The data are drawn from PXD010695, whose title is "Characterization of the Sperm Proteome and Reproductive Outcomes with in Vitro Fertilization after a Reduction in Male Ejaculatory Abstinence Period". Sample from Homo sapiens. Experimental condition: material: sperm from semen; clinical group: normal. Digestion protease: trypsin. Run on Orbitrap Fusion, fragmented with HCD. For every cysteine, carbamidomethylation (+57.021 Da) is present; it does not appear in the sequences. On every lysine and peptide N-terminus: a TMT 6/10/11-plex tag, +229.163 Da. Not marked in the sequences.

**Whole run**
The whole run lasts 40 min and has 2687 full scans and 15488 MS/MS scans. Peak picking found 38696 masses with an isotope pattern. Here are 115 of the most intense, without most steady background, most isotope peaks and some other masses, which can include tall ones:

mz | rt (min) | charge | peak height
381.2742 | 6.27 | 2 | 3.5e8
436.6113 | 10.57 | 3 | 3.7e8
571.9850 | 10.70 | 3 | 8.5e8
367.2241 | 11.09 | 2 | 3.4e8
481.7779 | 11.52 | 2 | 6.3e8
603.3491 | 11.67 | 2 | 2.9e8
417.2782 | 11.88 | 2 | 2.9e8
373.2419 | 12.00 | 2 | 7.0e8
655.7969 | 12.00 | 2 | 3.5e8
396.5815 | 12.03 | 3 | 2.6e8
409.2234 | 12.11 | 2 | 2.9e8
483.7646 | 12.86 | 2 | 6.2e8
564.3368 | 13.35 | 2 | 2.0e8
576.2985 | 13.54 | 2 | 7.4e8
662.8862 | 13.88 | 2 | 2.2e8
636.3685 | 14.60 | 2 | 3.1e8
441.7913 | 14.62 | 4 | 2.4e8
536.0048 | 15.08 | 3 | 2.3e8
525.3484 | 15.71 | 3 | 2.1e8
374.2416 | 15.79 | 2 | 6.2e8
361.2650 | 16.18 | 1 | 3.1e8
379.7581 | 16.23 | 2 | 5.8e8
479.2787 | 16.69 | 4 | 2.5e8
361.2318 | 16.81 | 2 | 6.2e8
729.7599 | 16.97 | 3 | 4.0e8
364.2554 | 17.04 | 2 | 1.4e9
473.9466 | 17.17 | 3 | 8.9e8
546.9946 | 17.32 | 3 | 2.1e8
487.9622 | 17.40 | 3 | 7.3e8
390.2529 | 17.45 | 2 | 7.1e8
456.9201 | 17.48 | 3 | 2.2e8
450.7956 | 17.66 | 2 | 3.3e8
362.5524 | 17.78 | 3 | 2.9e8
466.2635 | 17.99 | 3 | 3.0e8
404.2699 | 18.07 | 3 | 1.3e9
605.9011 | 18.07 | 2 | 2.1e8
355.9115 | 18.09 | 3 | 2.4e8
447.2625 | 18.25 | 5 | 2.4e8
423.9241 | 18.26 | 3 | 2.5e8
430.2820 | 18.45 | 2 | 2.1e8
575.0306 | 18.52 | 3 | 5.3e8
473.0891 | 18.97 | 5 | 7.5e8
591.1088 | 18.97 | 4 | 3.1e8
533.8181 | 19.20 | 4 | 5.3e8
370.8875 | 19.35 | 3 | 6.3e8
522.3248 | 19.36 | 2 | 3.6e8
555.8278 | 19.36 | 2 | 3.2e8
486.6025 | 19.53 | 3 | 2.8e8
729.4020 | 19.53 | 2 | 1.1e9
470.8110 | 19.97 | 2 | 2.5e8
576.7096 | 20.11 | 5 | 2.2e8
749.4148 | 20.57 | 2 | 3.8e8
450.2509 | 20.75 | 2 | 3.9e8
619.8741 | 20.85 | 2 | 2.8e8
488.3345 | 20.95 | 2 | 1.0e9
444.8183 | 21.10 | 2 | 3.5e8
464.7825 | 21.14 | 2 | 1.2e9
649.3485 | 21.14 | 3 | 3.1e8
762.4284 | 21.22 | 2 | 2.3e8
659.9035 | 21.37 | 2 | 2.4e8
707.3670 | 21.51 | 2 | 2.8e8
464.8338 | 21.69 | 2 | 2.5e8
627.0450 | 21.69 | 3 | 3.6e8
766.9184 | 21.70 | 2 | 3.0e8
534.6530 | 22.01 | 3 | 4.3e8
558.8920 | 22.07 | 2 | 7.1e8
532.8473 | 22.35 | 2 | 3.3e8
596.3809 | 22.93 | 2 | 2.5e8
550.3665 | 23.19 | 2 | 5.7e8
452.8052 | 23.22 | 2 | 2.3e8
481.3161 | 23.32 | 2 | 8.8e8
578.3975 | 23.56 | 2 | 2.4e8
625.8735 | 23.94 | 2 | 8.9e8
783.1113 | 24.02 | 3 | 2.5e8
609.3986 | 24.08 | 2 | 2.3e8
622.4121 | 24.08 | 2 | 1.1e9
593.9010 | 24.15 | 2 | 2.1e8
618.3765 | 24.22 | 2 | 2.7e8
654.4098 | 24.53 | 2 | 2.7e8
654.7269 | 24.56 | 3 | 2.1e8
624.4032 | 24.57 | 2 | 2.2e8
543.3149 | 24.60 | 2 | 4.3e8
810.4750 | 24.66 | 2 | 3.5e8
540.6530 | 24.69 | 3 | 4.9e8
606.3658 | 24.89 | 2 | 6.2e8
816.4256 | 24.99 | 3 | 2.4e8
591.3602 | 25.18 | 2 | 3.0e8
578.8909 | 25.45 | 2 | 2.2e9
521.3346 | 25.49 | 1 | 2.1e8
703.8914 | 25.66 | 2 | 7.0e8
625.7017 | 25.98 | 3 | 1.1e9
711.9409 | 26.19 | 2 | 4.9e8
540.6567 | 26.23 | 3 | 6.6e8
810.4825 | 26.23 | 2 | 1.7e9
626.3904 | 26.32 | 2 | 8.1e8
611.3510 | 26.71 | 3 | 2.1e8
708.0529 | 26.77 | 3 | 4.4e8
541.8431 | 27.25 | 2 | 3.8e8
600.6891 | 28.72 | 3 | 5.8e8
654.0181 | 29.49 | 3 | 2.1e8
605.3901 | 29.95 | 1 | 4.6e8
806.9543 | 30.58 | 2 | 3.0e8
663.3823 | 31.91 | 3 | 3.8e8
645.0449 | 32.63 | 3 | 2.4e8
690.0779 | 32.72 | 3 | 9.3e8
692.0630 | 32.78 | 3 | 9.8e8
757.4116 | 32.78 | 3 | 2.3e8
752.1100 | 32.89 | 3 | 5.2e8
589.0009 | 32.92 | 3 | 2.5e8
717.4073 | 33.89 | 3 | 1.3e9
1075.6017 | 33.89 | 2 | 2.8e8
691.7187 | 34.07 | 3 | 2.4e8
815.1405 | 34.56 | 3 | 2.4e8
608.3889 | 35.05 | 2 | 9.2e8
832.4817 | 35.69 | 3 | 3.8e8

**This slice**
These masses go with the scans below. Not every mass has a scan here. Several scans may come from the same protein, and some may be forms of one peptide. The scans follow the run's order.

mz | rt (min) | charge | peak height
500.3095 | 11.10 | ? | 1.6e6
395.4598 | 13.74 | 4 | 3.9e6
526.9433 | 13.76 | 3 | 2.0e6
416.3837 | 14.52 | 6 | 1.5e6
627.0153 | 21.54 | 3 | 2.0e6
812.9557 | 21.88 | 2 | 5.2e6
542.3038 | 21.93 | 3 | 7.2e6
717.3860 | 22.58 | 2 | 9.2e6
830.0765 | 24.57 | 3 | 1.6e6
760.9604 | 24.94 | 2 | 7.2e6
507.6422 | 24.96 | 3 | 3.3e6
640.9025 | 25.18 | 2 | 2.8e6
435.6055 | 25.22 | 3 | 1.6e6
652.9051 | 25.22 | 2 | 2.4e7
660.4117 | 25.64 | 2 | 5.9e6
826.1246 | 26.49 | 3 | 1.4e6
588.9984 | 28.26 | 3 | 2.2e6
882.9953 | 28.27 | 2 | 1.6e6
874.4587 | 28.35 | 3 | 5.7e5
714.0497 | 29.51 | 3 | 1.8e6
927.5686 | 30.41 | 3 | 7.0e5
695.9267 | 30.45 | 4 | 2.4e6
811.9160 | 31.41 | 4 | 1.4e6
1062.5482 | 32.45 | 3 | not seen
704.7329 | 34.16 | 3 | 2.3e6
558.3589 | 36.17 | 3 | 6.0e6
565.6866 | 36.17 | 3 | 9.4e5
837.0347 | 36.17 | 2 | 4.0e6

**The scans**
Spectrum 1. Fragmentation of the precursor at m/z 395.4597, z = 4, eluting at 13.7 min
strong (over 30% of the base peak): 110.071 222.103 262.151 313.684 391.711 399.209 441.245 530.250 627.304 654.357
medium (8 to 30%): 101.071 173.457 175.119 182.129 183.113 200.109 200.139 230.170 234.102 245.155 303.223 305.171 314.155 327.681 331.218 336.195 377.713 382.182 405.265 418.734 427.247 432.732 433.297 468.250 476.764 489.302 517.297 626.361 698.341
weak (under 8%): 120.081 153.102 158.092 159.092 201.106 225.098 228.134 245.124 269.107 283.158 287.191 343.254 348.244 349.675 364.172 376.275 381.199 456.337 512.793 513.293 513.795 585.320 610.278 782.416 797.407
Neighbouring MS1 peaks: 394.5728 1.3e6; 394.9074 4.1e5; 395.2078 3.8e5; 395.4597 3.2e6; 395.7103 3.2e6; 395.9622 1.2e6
Annotation:
ion	m/z
y1	175.119
y2	262.151
y3	399.209
y3 2+	200.109
y4	530.250
y5	627.304
y5 2+	314.155
y6	698.341
y6 2+	349.675
y7	797.407
b1	331.218
b2	517.297
b3	654.357
b3 2+	327.681
b4	782.416
b4 2+	391.711
b5 2+	441.245
b6 2+	476.764
y1-NH3	158.092
y2-NH3	245.124
y3-H2O	381.199
y3-NH3	382.182
y5-NH3	610.278
b5-NH3 2+	432.732
b6-NH3 2+	468.250
a1	303.223
a2	489.302
a3	626.361
internal QV-CO	200.139
internal HS	225.098
internal QV	228.134
internal MH	269.107
imm Q	101.071
imm H	110.071
imm W	159.092
whole tag	230.170
Call: TWHQVAPMHSR
Chance of being right: 99%
From: Kelch-like protein 10 (KLHL10, Q6JEL2)

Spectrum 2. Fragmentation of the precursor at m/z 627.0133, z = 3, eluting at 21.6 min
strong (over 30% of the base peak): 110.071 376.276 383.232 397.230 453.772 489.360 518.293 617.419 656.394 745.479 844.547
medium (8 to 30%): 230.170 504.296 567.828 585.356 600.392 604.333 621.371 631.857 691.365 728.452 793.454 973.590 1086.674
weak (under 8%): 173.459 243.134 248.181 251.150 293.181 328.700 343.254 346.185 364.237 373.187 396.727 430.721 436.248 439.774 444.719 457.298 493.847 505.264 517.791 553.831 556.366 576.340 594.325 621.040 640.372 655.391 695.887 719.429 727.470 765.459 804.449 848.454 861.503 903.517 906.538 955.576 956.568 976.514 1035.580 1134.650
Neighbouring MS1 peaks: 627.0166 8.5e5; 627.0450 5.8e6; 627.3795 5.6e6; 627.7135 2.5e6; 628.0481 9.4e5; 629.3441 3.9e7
Annotation:
ion	m/z
y6	691.365
y6 2+	346.185
y7	804.449
y8	903.517
b2	505.264
b3	604.333
b5	848.454
b6	976.514
a3	576.340
imm H	110.071
whole tag	230.170
Call: M[Oxidation]QVPFQVLPGQHPR
Chance of being right: 90%
From: Dynein axonemal heavy chain 1 (DNAH1, Q9P2D7)
Likely co-fragmented peptide: LNQAHLEVQQLK, charge 3, m/z 627.04; its peaks: y1 376.276, b2 457.298, y2 489.360, b3 585.356, y3 617.419, b4 656.394, y4 745.479, b5 793.454, y5 844.547, b6 906.538, y6 973.590, b7 1035.580, y7 1086.674, b8 1134.650

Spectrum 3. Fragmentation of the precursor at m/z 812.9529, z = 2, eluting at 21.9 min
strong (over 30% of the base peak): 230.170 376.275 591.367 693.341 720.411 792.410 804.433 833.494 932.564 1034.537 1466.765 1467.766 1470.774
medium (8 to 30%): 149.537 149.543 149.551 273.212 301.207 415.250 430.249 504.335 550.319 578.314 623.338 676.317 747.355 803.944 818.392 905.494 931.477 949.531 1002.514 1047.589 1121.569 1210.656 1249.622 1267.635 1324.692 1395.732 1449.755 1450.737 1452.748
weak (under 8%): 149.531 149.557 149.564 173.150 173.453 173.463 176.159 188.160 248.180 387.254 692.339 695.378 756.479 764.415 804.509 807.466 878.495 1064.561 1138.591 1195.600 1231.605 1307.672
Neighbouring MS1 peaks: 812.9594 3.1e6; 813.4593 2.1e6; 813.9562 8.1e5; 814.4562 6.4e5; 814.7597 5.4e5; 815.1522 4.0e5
Annotation:
ion	m/z
y1	376.275
y2	504.335
y3	591.367
y4	720.411
y5	833.494
y6	932.564
y7	1047.589
y8	1210.656
y9	1324.692
b1	301.207
b2	415.250
b3	578.314
b4	693.341
b5	792.410
b6	905.494
b7	1034.537
b8	1121.569
b9	1249.622
y9-NH3	1307.672
b4-NH3	676.317
a1	273.212
a2	387.254
a3	550.319
a5	764.415
precursor-H2O 2+	803.944
precursor-NH3 2+	804.433
whole tag	230.170
Call: ANYDVLESQK
Chance of being right: 99%
From: 26S proteasome non-ATPase regulatory subunit 9 (PSMD9, O00233)

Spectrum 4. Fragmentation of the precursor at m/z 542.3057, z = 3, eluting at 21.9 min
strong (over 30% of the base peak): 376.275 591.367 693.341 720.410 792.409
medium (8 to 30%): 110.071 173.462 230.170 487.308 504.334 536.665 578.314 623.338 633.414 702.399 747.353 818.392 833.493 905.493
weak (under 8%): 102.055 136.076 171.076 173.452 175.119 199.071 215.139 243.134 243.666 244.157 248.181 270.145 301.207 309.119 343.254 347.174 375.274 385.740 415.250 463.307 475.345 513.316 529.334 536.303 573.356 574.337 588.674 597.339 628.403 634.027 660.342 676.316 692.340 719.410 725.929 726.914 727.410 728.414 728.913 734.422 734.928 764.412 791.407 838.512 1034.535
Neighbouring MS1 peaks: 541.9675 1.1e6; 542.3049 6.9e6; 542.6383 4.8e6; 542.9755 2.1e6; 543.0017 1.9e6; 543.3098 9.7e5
Same neutral mass as scan 3, at another charge and at about the same time. Shared peaks include that scan's b5, b6, b7, y1, y2, y3, y4 and y5.
Annotation:
ion	m/z
y1	376.275
y2	504.334
y3	591.367
y4	720.410
y5	833.493
b1	301.207
b2	415.250
b3	578.314
b4	693.341
b5	792.409
b6	905.493
b7	1034.535
y2-NH3	487.308
y2-NH3 2+	244.157
y3-H2O	573.356
y3-NH3	574.337
y4-H2O	702.399
b4-NH3	676.316
a5	764.412
precursor-H2O 3+	536.303
internal LE-CO	215.139
internal LE	243.134
imm E	102.055
imm Y	136.076
whole tag	230.170
Call: ANYDVLESQK
Chance of being right: 99%
From: 26S proteasome non-ATPase regulatory subunit 9 (PSMD9, O00233)

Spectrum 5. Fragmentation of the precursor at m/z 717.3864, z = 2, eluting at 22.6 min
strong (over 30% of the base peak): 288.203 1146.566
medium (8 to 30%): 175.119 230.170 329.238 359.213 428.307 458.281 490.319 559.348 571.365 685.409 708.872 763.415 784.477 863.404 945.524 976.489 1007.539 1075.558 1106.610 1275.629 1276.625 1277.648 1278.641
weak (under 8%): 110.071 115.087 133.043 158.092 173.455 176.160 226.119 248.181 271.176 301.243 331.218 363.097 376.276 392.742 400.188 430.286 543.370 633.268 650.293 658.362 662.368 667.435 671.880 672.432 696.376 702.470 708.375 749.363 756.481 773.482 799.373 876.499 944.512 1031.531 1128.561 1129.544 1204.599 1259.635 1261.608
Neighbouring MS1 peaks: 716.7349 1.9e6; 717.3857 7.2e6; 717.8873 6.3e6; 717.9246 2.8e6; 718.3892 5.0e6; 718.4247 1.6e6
Annotation:
ion	m/z
y1	175.119
y2	288.203
y5	650.293
y6	749.363
y7	863.404
y8	976.489
y9	1075.558
b1	359.213
b2	458.281
b3	571.365
b4	685.409
b5	784.477
b6	944.512
b7	1031.531
b8	1146.566
y1-NH3	158.092
y2-NH3	271.176
y5-NH3	633.268
b8-H2O	1128.561
b8-NH3	1129.544
a1	331.218
a2	430.286
a3	543.370
a5	756.481
precursor-H2O 2+	708.375
precursor-NH3 2+	708.872
internal CSD	363.097
imm C(cam)	133.043
whole tag	230.170
Call: EVINVCSDLR
Chance of being right: 99%
From: Dynein axonemal heavy chain 1 (DNAH1, Q9P2D7)

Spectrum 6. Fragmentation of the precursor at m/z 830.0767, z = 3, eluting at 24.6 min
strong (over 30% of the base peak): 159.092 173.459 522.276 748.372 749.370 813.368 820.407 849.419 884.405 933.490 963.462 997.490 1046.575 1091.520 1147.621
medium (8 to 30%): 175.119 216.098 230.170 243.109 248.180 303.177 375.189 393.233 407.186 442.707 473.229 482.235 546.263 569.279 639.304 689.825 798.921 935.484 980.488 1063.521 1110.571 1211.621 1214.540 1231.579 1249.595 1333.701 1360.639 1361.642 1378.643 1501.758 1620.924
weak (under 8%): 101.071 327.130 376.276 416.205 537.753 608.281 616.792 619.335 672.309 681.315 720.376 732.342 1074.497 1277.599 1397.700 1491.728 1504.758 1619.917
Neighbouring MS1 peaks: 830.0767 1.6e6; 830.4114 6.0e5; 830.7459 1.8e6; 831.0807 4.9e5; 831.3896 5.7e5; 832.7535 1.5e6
Annotation:
ion	m/z
y1	175.119
y2	303.177
y4	569.279
y6	813.368
y6 2+	407.186
y7	884.405
y7 2+	442.707
y8	997.490
y9	1110.571
y10	1211.621
y11	1397.700
y13 2+	820.407
b1	393.233
b2	522.276
b3	619.335
b4	748.372
b5	849.419
b6	963.462
b7	1091.520
b8	1277.599
b9	1378.643
b10	1491.728
y6-CH4SO	749.370
y6-CH4SO 2+	375.189
y8-CH4SO	933.490
y9-CH4SO	1046.575
y10-CH4SO	1147.621
y11-CH4SO	1333.701
b7-NH3	1074.497
b9-H2O	1360.639
a4	720.376
a7	1063.521
internal TN	216.098
internal NQ	243.109
imm Q	101.071
imm W	159.092
whole tag	230.170
b9-H2O iso1	1361.642
Call: YEPETNQWTLIAPM[Oxidation]HEQR
Chance of being right: 99%
From: Kelch-like protein 10 (KLHL10, Q6JEL2)

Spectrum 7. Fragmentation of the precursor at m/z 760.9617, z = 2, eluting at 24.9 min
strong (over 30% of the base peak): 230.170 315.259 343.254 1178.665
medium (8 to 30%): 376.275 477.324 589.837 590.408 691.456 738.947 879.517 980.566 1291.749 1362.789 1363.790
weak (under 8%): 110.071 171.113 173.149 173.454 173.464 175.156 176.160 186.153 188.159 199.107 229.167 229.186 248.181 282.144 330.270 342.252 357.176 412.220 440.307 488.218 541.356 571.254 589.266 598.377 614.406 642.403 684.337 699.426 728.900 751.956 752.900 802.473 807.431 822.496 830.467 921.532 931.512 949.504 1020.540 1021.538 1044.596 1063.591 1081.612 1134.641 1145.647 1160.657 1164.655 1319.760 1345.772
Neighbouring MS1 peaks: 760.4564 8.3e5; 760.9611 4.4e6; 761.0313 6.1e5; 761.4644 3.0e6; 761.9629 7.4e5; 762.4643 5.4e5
Annotation:
ion	m/z
y1	376.275
y2	477.324
y3	590.408
y4	691.456
y5	822.496
y6	879.517
y7	980.566
y8	1081.612
y9	1178.665
y9 2+	589.837
b1	343.254
b2	440.307
b3	541.356
b4	642.403
b5	699.426
b6	830.467
b7	931.512
b8	1044.596
b9	1145.647
y9-H2O	1160.657
a1	315.259
a4	614.406
a6	802.473
precursor-H2O 2+	751.956
internal PT-CO	171.113
internal PT	199.107
internal PTTG	357.176
internal PTTGM	488.218
internal PTTGMT	589.266
whole tag	230.170
Call: LPTTGMTITK
Chance of being right: 99%
From: Isoform 1 of Rho guanine nucleotide exchange factor 7 (ARHGEF7, Q14155-1) (or a close relative)

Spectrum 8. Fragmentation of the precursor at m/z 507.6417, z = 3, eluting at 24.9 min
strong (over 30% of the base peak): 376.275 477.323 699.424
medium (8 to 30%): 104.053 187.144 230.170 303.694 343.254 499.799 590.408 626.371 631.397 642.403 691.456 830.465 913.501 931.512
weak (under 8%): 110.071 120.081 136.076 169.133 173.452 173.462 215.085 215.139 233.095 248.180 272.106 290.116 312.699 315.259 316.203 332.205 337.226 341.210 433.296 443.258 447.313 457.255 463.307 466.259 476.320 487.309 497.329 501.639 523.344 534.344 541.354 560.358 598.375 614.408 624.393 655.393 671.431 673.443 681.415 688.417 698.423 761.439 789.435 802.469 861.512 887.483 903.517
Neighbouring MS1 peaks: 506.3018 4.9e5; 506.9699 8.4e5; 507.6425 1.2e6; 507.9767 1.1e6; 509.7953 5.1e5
The same neutral mass as scan 7, at another charge and at about the same time. The peaks in common include scan 7's b4, b5, b6, b7, y1, y2, y3 and y4.
Annotation:
ion	m/z
y1	376.275
y2	477.323
y3	590.408
y4	691.456
b1	343.254
b3	541.354
b4	642.403
b5	699.424
b6	830.465
b7	931.512
y4-H2O	673.443
y4-H2O 2+	337.226
y6-H2O	861.512
b3-H2O	523.344
b4-H2O	624.393
b5-H2O	681.415
b7-H2O	913.501
a1	315.259
a4	614.408
a5	671.431
a6	802.469
a7	903.517
precursor-H2O 3+	501.639
internal TI-CO	187.144
internal MT-H2O	215.085
internal TI	215.139
internal MT	233.095
internal TGM-H2O	272.106
internal TGM	290.116
imm M	104.053
whole tag	230.170
Call: LPTTGMTITK
Chance of being right: 99%
From: Isoform 1 of Rho guanine nucleotide exchange factor 7 (ARHGEF7, Q14155-1) (or a close relative)

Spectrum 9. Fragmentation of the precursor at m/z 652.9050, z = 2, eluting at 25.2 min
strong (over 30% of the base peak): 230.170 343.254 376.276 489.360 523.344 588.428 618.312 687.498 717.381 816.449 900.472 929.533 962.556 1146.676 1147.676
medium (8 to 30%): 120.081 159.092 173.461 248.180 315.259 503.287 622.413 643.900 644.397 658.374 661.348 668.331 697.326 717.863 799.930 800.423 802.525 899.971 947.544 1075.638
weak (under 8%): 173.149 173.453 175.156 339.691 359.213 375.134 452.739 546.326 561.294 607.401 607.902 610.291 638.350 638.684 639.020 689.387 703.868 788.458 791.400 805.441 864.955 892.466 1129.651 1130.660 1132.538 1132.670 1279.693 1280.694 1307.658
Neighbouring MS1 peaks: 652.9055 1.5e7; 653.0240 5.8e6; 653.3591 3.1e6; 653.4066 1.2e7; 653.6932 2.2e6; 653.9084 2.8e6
Annotation:
ion	m/z
y1	376.276
y2	489.360
y3	588.428
y4	687.498
y5	802.525
y6	962.556
b1	343.254
b2	503.287
b3	618.312
b4	717.381
b5	816.449
b6	929.533
a1	315.259
a4	689.387
a5	788.458
precursor-H2O 2+	643.900
precursor-NH3 2+	644.397
internal CDV	375.134
whole tag	230.170
Call: LCDVVIK
Chance of being right: 99%
From: Kelch-like protein 10 (KLHL10, Q6JEL2)

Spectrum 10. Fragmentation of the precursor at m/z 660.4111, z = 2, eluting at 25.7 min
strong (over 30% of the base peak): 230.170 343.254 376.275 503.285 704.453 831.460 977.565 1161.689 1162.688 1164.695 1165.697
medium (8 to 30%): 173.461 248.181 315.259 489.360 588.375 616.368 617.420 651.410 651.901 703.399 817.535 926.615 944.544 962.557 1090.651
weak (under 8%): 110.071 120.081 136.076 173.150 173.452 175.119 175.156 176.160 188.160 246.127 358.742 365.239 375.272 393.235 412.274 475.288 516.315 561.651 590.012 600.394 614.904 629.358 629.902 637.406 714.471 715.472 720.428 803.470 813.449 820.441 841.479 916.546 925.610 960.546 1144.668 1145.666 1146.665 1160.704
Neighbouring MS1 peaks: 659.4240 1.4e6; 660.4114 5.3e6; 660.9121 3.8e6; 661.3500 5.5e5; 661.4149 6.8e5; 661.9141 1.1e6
Annotation:
ion	m/z
y1	376.275
y2	489.360
y3	617.420
y4	704.453
y5	817.535
y6	977.565
b1	343.254
b2	503.285
b3	616.368
b4	703.399
b5	831.460
b6	944.544
y3-NH3	600.394
y6-NH3	960.546
b5-H2O	813.449
a1	315.259
a2	475.288
a3	588.375
a5	803.470
a6	916.546
precursor-H2O 2+	651.410
precursor-NH3 2+	651.901
whole tag	230.170
Call: ICISQLK
Chance of being right: 99%
From: Dynein axonemal heavy chain 1 (DNAH1, Q9P2D7)

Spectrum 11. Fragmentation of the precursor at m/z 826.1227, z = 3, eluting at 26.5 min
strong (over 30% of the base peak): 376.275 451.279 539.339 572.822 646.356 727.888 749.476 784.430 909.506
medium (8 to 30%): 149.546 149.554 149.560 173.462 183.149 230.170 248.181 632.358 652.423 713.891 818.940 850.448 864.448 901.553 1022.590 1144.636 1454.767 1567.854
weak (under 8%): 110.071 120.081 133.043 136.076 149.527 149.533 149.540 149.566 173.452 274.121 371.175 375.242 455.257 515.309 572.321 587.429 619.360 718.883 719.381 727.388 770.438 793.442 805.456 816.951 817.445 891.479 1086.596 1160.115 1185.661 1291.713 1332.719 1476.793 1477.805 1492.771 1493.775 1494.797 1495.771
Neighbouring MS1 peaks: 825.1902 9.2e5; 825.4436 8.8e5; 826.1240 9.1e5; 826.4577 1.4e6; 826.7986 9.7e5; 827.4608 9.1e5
Annotation:
ion	m/z
y1	376.275
y2	539.339
y3	652.423
y4	749.476
y4 2+	375.242
y5	909.506
y5 2+	455.257
y6	1022.590
y7	1185.661
y8	1332.719
b1	587.429
b4	901.553
b4 2+	451.279
b5 2+	515.309
b6	1144.636
b6 2+	572.822
b7	1291.713
b7 2+	646.356
b8	1454.767
b8 2+	727.888
b9	1567.854
b9 2+	784.430
b10 2+	864.448
b8-H2O 2+	718.883
b8-NH3 2+	719.381
internal LC	274.121
internal LCP	371.175
imm F	120.081
imm C(cam)	133.043
imm Y	136.076
whole tag	230.170
Call: KAQDQDFYLCPIYK
Chance of being right: 99%
From: Dynein axonemal heavy chain 1 (DNAH1, Q9P2D7)

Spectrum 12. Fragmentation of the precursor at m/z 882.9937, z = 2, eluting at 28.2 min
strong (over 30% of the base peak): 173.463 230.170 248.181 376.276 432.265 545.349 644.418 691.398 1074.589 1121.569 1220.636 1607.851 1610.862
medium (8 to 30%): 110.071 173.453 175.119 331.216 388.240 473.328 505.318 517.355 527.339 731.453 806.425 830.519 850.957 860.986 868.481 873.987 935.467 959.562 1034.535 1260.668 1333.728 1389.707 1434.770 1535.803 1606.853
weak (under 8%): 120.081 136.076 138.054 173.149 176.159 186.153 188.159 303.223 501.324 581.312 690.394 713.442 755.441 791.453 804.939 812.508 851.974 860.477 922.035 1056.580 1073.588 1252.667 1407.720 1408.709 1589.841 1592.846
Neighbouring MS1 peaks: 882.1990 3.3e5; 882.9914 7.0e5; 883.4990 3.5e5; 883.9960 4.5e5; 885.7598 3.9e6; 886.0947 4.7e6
Annotation:
ion	m/z
y1	376.276
y2	505.318
y3	691.398
y4	806.425
y5	935.467
y6	1034.535
y7	1121.569
y8	1220.636
y9	1333.728
y10	1434.770
b1	331.216
b2	432.265
b3	545.349
b4	644.418
b5	731.453
b6	830.519
b7	959.562
b8	1074.589
b9	1260.668
b10	1389.707
b3-H2O	527.339
b5-H2O	713.442
b6-H2O	812.508
b8-H2O	1056.580
a1	303.223
a3	517.355
precursor-H2O 2+	873.987
whole tag	230.170
Call: TTIVSVEDWEK
Chance of being right: 99%
From: E3 ubiquitin-protein ligase RNF123 (RNF123, Q5XPI4)

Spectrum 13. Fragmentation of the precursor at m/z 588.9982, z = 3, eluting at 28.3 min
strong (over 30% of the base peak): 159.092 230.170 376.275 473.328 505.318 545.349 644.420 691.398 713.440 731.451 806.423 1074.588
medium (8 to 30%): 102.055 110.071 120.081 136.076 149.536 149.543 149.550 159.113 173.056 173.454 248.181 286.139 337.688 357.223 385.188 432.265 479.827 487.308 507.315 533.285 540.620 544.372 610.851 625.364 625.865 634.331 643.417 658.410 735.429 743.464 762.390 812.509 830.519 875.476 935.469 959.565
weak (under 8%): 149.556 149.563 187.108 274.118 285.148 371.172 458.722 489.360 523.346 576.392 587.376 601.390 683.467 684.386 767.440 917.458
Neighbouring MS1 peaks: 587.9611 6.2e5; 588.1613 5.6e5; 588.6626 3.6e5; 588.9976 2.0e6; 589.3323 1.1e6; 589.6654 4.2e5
Same neutral mass as scan 12, in a different charge state and at about the same time. Recurring here: that scan's b6, b7, b8, y1, y2, y3, y4 and y5.
Annotation:
ion	m/z
y1	376.275
y2	505.318
y3	691.398
y4	806.423
y5	935.469
b2	432.265
b3	545.349
b4	644.420
b5	731.451
b6	830.519
b7	959.565
b8	1074.588
y2-H2O	487.308
y3-NH3 2+	337.688
y5-H2O	917.458
b5-H2O	713.440
b6-H2O	812.509
internal VS-CO	159.113
internal VS	187.108
imm E	102.055
imm W	159.092
whole tag	230.170
Call: TTIVSVEDWEK
Chance of being right: 99%
From: E3 ubiquitin-protein ligase RNF123 (RNF123, Q5XPI4)

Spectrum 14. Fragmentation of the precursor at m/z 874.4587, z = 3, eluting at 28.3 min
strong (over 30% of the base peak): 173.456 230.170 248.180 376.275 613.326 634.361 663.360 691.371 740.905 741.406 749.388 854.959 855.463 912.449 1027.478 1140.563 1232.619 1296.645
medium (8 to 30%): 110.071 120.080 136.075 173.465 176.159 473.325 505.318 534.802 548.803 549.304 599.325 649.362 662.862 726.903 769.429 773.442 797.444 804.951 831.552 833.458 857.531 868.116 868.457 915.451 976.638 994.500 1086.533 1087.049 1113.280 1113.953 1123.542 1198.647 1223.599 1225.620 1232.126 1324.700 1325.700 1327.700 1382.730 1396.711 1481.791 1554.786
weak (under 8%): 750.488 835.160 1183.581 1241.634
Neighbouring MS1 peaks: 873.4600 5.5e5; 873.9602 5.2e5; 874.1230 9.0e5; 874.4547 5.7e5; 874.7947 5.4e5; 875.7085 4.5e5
Annotation:
ion	m/z
y1	376.275
y2	505.318
y3	634.361
y4	749.388
y5	912.449
y6	1027.478
y7	1140.563
y9	1296.645
b2	750.488
b4 2+	548.803
b5 2+	613.326
b6	1324.700
b6 2+	662.862
b7 2+	691.371
b8 2+	740.905
b9 2+	797.444
b10 2+	854.959
y7-NH3	1123.542
precursor-H2O 3+	868.116
imm Y	136.075
whole tag	230.170
b4 2+ iso1	549.304
b6 2+ iso1	663.360
b8 2+ iso1	741.406
b10 2+ iso1	855.463
precursor-H2O 3+ iso1	868.457
b6 iso1	1325.700
Call: YKWCEVGVLDYDEEK via the M+1 peak
Chance of being right: 99%
From: Dynein axonemal heavy chain 1 (DNAH1, Q9P2D7)

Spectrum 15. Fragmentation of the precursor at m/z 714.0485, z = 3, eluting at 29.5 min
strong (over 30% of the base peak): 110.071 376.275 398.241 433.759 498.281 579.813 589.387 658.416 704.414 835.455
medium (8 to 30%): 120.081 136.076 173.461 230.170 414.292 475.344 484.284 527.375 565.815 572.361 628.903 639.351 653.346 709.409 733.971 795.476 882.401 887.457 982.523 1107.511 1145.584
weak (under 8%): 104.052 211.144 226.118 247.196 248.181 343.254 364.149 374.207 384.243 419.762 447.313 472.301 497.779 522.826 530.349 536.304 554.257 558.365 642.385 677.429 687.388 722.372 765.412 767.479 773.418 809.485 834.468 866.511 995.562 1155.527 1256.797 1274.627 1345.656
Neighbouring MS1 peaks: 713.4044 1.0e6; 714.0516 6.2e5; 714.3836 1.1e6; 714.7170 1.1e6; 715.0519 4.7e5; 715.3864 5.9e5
Annotation:
ion	m/z
y1	376.275
y2	475.344
y3	589.387
y4	704.414
y5	835.455
y6	982.523
y7	1145.584
y8	1274.627
y9	1345.656
b1	343.254
b2	414.292
b3	527.375
b4	658.416
b5	795.476
b5 2+	398.241
b6	866.511
b6 2+	433.759
b7	995.562
b7 2+	498.281
b8 2+	579.813
b9 2+	653.346
y3-NH3	572.361
y4-NH3	687.388
a5	767.479
internal AEY	364.149
imm M	104.052
imm H	110.071
imm F	120.081
imm Y	136.076
whole tag	230.170
Call: LALMHAEYFMN[Deamidated]NVK
Chance of being right: 99%
From: Kelch-like protein 10 (KLHL10, Q6JEL2)

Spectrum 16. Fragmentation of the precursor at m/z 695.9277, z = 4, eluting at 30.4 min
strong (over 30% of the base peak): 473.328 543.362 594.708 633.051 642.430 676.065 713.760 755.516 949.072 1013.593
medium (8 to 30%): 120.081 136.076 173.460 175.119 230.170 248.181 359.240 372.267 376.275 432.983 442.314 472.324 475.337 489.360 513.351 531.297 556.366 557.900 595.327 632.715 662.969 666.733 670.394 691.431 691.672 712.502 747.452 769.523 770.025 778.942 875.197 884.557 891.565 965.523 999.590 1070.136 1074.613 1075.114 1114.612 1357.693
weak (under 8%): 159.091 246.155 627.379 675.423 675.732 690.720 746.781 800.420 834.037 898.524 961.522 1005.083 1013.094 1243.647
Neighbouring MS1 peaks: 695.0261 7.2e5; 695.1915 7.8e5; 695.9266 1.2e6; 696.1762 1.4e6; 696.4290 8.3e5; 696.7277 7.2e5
Annotation:
ion	m/z
y1	175.119
y2	246.155
y3	359.240
y4	472.324
y5	543.362
y6	642.430
y7	755.516
y8	884.557
y9	999.590
y10	1114.612
y11	1243.647
y12	1357.693
b4 2+	557.900
b4 3+	372.267
b6 2+	662.969
b6 3+	442.314
b7 2+	712.502
b7 3+	475.337
b8 2+	769.523
b8 3+	513.351
b9 2+	834.037
b9 3+	556.366
b10 2+	891.565
b10 3+	594.708
b11 2+	949.072
b11 3+	633.051
b12 2+	1013.593
b12 3+	676.065
b13 2+	1070.136
b13 3+	713.760
b14 3+	746.781
b12-NH3 2+	1005.083
precursor-H2O 4+	691.431
precursor-NH3 4+	691.672
whole tag	230.170
b8 2+ iso1	770.025
Call: KGKLPIVNEDDELVAIIAR
Chance of being right: 99%
From: Inosine-5'-monophosphate dehydrogenase 2 (IMPDH2, P12268)

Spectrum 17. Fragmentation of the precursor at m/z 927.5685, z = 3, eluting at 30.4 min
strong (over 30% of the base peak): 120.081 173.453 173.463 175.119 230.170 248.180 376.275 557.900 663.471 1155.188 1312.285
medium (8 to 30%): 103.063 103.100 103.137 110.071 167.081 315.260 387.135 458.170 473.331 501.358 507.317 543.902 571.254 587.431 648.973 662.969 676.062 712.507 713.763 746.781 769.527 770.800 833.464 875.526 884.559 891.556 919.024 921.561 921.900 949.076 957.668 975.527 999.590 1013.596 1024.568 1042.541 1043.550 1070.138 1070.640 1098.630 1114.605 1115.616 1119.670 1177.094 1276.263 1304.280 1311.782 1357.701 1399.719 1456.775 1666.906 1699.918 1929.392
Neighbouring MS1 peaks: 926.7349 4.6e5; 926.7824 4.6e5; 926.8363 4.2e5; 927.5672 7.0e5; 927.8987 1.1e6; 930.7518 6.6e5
The same neutral mass as scan 16, at another charge and at about the same time. The peaks in common include scan 16's b11 2+, b12 2+, b13 2+, y1, y8, y9, y10 and y12.
Annotation:
ion	m/z
y1	175.119
y8	884.559
y9	999.590
y10	1114.605
y12	1357.701
y13	1456.775
y15	1666.906
b1	587.431
b3 2+	501.358
b4 2+	557.900
b6 2+	662.969
b7 2+	712.507
b8 2+	769.527
b10 2+	891.556
b11 2+	949.076
b12 2+	1013.596
b13 2+	1070.138
b14 2+	1119.670
b15 2+	1155.188
precursor-H2O 3+	921.561
precursor-NH3 3+	921.900
whole tag	230.170
b6 2+ iso1	663.471
b13 2+ iso1	1070.640
y10 iso1	1115.616
Call: KGKLPIVNEDDELVAIIAR
Chance of being right: 99%
From: Inosine-5'-monophosphate dehydrogenase 2 (IMPDH2, P12268)

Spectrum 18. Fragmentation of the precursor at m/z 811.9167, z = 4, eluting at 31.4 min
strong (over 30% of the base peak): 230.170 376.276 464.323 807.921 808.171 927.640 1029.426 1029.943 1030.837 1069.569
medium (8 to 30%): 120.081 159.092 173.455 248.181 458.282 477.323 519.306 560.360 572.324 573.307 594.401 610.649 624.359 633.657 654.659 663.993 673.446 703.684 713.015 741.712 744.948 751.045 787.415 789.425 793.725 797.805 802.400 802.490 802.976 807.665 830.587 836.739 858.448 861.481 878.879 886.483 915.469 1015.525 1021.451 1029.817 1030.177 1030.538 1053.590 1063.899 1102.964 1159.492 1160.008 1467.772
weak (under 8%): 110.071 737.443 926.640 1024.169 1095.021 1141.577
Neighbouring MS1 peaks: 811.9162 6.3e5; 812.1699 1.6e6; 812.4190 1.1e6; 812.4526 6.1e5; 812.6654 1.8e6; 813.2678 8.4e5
Annotation:
ion	m/z
y1	376.276
y2	477.323
y3	624.359
y4	737.443
b2	458.282
b3	573.307
b9 2+	789.425
b11 2+	915.469
b11 3+	610.649
b12 3+	663.993
b13 3+	713.015
b15 3+	793.725
b16 3+	836.739
y3-CH4SO	560.360
y4-CH4SO	673.446
y5-CH4SO	802.490
precursor-NH3 4+	807.665
imm H	110.071
imm F	120.081
whole tag	230.170
precursor-NH3 4+ iso1	807.921
precursor-NH3 4+ iso2	808.171
Call: DIDFLKEEEHDCFLEEIM[Oxidation]TK
Chance of being right: 99%
From: Inosine-5'-monophosphate dehydrogenase 2 (IMPDH2, P12268)

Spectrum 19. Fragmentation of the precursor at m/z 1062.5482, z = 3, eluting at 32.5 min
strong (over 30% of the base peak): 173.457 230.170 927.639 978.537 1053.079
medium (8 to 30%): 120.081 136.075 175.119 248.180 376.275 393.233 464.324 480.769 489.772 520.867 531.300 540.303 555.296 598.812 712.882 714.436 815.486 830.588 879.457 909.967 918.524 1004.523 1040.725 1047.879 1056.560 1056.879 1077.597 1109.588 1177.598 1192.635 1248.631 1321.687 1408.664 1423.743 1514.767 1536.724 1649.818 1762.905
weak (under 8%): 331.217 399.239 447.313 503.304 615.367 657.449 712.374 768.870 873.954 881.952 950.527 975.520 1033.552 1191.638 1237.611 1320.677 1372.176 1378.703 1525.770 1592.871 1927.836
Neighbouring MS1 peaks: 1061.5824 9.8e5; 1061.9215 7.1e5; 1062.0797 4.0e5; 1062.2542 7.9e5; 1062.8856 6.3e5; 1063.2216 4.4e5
Annotation:
ion	m/z
y1	175.119
y6	1033.552
y8	1177.598
y9	1248.631
y10	1408.664
y11	1536.724
y11 2+	768.870
y12	1649.818
y13	1762.905
y13 2+	881.952
b1	331.217
b4	615.367
b5	714.436
b6	815.486
b7	978.537
b8	1109.588
b11	1423.743
precursor-H2O 3+	1056.560
precursor-NH3 3+	1056.879
imm Y	136.075
whole tag	230.170
Call: TLGNVTYMSQVLIQCAGSEEKNER
Chance of being right: 99%
From: Isoform 1 of Rho guanine nucleotide exchange factor 7 (ARHGEF7, Q14155-1) (or a close relative)
Likely co-fragmented peptide: YFPAGNVVNEGFFEENVLPPKK, charge 3, m/z 1061.59; its peaks: y1 376.275, b2 540.303, y3 830.588, b6 879.457, y4 927.639, y5 1040.725, b8 1077.597, b9 1191.638, b10 1320.677

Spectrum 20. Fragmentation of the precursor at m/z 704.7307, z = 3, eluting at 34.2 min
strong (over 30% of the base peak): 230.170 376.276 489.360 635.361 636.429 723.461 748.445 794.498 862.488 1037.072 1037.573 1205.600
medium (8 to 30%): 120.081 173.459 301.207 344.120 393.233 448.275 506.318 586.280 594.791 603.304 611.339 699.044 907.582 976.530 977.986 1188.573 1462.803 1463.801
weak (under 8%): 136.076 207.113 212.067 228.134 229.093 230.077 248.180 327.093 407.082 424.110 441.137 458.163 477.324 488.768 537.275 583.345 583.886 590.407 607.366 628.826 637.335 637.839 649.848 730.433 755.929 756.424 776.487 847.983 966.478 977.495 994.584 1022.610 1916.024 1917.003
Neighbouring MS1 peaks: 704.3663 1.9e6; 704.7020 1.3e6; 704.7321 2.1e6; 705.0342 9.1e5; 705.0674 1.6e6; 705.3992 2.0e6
Annotation:
ion	m/z
y1	376.276
y2	489.360
y3	636.429
y4	723.461
y5	794.498
y6	907.582
y7	1022.610
b1	393.233
b2	506.318
b3	635.361
b4	748.445
b5	862.488
b6	976.530
b8	1205.600
y5-H2O	776.487
b4-H2O	730.433
b8-NH3	1188.573
a3	607.366
internal LN	228.134
internal NN	229.093
internal ND	230.077
internal NND	344.120
internal NNND	458.163
imm F	120.081
imm Y	136.076
whole tag	230.170
Call: YLELNNNDIASFLK
Chance of being right: 99%
From: Dynein axonemal heavy chain 1 (DNAH1, Q9P2D7)

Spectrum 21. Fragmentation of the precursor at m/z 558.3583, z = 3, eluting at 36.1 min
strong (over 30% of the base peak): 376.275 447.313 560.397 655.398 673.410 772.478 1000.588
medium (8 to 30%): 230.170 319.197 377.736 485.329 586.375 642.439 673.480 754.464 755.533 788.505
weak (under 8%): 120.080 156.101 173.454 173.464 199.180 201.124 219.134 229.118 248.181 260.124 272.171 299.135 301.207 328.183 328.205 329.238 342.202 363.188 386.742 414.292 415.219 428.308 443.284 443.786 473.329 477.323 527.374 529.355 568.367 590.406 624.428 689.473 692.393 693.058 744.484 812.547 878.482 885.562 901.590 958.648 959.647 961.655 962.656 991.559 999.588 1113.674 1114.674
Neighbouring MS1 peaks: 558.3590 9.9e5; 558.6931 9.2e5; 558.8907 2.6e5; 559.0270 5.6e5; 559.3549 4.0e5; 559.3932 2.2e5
Annotation:
ion	m/z
y1	376.275
y2	447.313
y3	560.397
y4	673.480
y5	788.505
y6	901.590
b1	301.207
b2	414.292
b3	485.329
b4	586.375
b5	673.410
b6	772.478
b7	885.562
b8	1000.588
b9	1113.674
b4-H2O	568.367
b5-H2O	655.398
b6-H2O	754.464
a6	744.484
internal LD-CO	201.124
internal LD	229.118
internal ATS	260.124
internal LDI	342.202
internal SVLD	415.219
whole tag	230.170
b9 iso1	1114.674
Call: ALATSVLDILAK
Chance of being right: 99%
From: Dynein axonemal heavy chain 1 (DNAH1, Q9P2D7)

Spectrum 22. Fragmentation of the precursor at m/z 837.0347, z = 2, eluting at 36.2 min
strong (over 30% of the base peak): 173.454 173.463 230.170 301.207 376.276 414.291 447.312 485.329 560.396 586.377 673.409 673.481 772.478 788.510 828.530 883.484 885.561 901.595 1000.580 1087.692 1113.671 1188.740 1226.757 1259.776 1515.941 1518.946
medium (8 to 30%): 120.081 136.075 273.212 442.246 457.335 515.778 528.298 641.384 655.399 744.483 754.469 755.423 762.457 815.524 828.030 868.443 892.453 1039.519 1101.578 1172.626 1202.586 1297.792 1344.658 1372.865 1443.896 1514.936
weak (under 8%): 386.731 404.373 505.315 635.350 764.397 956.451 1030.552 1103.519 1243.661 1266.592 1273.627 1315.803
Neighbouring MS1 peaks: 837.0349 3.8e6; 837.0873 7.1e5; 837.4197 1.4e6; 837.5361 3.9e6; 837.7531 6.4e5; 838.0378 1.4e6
The same neutral mass as scan 21, in a different charge state and at about the same time. Recurring here: that scan's b8, b9, y1, y2, y3, y4, y5 and y6.
Annotation:
ion	m/z
y1	376.276
y2	447.312
y3	560.396
y4	673.481
y5	788.510
y6	901.595
y8	1087.692
y9	1188.740
y10	1259.776
y11	1372.865
b1	301.207
b2	414.291
b3	485.329
b4	586.377
b5	673.409
b6	772.478
b7	885.561
b8	1000.580
b9	1113.671
b10	1226.757
b11	1297.792
b5-H2O	655.399
b6-H2O	754.469
a1	273.212
a3	457.335
a6	744.483
precursor-H2O 2+	828.030
whole tag	230.170
precursor-H2O 2+ iso1	828.530
Call: ALATSVLDILAK
Chance of being right: 99%
From: Dynein axonemal heavy chain 1 (DNAH1, Q9P2D7)

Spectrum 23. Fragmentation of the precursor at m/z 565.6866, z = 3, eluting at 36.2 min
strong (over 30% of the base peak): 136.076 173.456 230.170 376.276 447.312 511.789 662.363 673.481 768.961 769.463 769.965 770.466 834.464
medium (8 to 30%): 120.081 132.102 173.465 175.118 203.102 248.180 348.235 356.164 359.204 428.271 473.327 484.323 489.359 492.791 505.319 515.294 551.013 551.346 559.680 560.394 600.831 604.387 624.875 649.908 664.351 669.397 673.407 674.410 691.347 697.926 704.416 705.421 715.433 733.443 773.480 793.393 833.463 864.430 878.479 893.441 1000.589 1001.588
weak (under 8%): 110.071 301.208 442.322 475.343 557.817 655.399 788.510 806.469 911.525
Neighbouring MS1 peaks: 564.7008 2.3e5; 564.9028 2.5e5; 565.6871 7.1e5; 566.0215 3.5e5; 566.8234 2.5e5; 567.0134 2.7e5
Annotation:
ion	m/z
y1	376.276
y2	447.312
y3	560.394
y4	673.481
y11 2+	697.926
b1	301.208
b5	673.407
b5-H2O	655.399
precursor-H2O 3+	559.680
whole tag	230.170
Call: ALATSVLDILAK with a sodium ion in place of a proton (+21.982 Da); the site is not settled
Chance of being right: 40%
From: Dynein axonemal heavy chain 1 (DNAH1, Q9P2D7), if the peptide is right

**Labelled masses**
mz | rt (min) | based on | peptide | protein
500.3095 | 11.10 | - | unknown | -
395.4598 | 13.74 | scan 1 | TWHQVAPMHSR | KLHL10
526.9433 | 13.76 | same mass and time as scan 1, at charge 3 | TWHQVAPMHSR | KLHL10
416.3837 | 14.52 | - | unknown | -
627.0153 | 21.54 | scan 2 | M[Oxidation]QVPFQVLPGQHPR | DNAH1
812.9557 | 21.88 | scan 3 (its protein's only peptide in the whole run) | ANYDVLESQK | PSMD9 (rests on one peptide)
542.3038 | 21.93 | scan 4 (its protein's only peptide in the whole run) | ANYDVLESQK | PSMD9 (rests on one peptide)
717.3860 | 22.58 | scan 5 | EVINVCSDLR | DNAH1
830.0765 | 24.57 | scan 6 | YEPETNQWTLIAPM[Oxidation]HEQR | KLHL10
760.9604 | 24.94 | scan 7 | LPTTGMTITK | ARHGEF7 (or a close relative)
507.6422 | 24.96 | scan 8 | LPTTGMTITK | ARHGEF7 (or a close relative)
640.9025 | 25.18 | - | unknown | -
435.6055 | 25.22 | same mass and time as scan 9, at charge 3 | LCDVVIK | KLHL10
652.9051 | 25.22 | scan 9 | LCDVVIK | KLHL10
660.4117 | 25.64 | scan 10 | ICISQLK | DNAH1
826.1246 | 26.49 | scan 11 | KAQDQDFYLCPIYK | DNAH1
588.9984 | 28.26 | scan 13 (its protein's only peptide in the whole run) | TTIVSVEDWEK | RNF123 (rests on one peptide)
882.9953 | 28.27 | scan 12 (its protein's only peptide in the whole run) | TTIVSVEDWEK | RNF123 (rests on one peptide)
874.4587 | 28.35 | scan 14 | YKWCEVGVLDYDEEK via the M+1 peak | DNAH1
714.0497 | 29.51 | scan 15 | LALMHAEYFMN[Deamidated]NVK | KLHL10
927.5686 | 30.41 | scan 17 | KGKLPIVNEDDELVAIIAR | IMPDH2
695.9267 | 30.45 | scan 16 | KGKLPIVNEDDELVAIIAR | IMPDH2
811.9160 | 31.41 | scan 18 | DIDFLKEEEHDCFLEEIM[Oxidation]TK | IMPDH2
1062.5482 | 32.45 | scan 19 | TLGNVTYMSQVLIQCAGSEEKNER | ARHGEF7 (or a close relative)
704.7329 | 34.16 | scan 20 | YLELNNNDIASFLK | DNAH1
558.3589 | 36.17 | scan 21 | ALATSVLDILAK | DNAH1
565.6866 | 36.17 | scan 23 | ALATSVLDILAK with a sodium ion in place of a proton (+21.982 Da); the site is not settled (only a guess) | DNAH1, if the peptide is right
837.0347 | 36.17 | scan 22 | ALATSVLDILAK | DNAH1

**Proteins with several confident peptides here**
- Scans 1, 6, 9 and 15: 4 peptides of Kelch-like protein 10 (KLHL10, Q6JEL2). These scans cover residues 38-44, 231-244, 365-375 and 406-423 of its 608 residues.
- Scans 2, 5, 10, 11, 14, 20, 21 and 22: 7 peptides of Dynein axonemal heavy chain 1 (DNAH1, Q9P2D7). These scans cover residues 175-188, 300-314, 754-767, 823-834, 1286-1295, 3852-3858 and 4207-4220 of its 4265 residues. Scan 23 may belong here too.
- Scans 7, 8 and 19: 2 peptides of Isoform 1 of Rho guanine nucleotide exchange factor 7 (ARHGEF7, Q14155-1). These scans cover residues 298-321 and 348-357 of its 646 residues. Each could also come from a close relative.
- Scans 16, 17 and 18: 2 peptides of Inosine-5'-monophosphate dehydrogenase 2 (IMPDH2, P12268). These scans cover residues 162-181 and 206-224 of its 514 residues.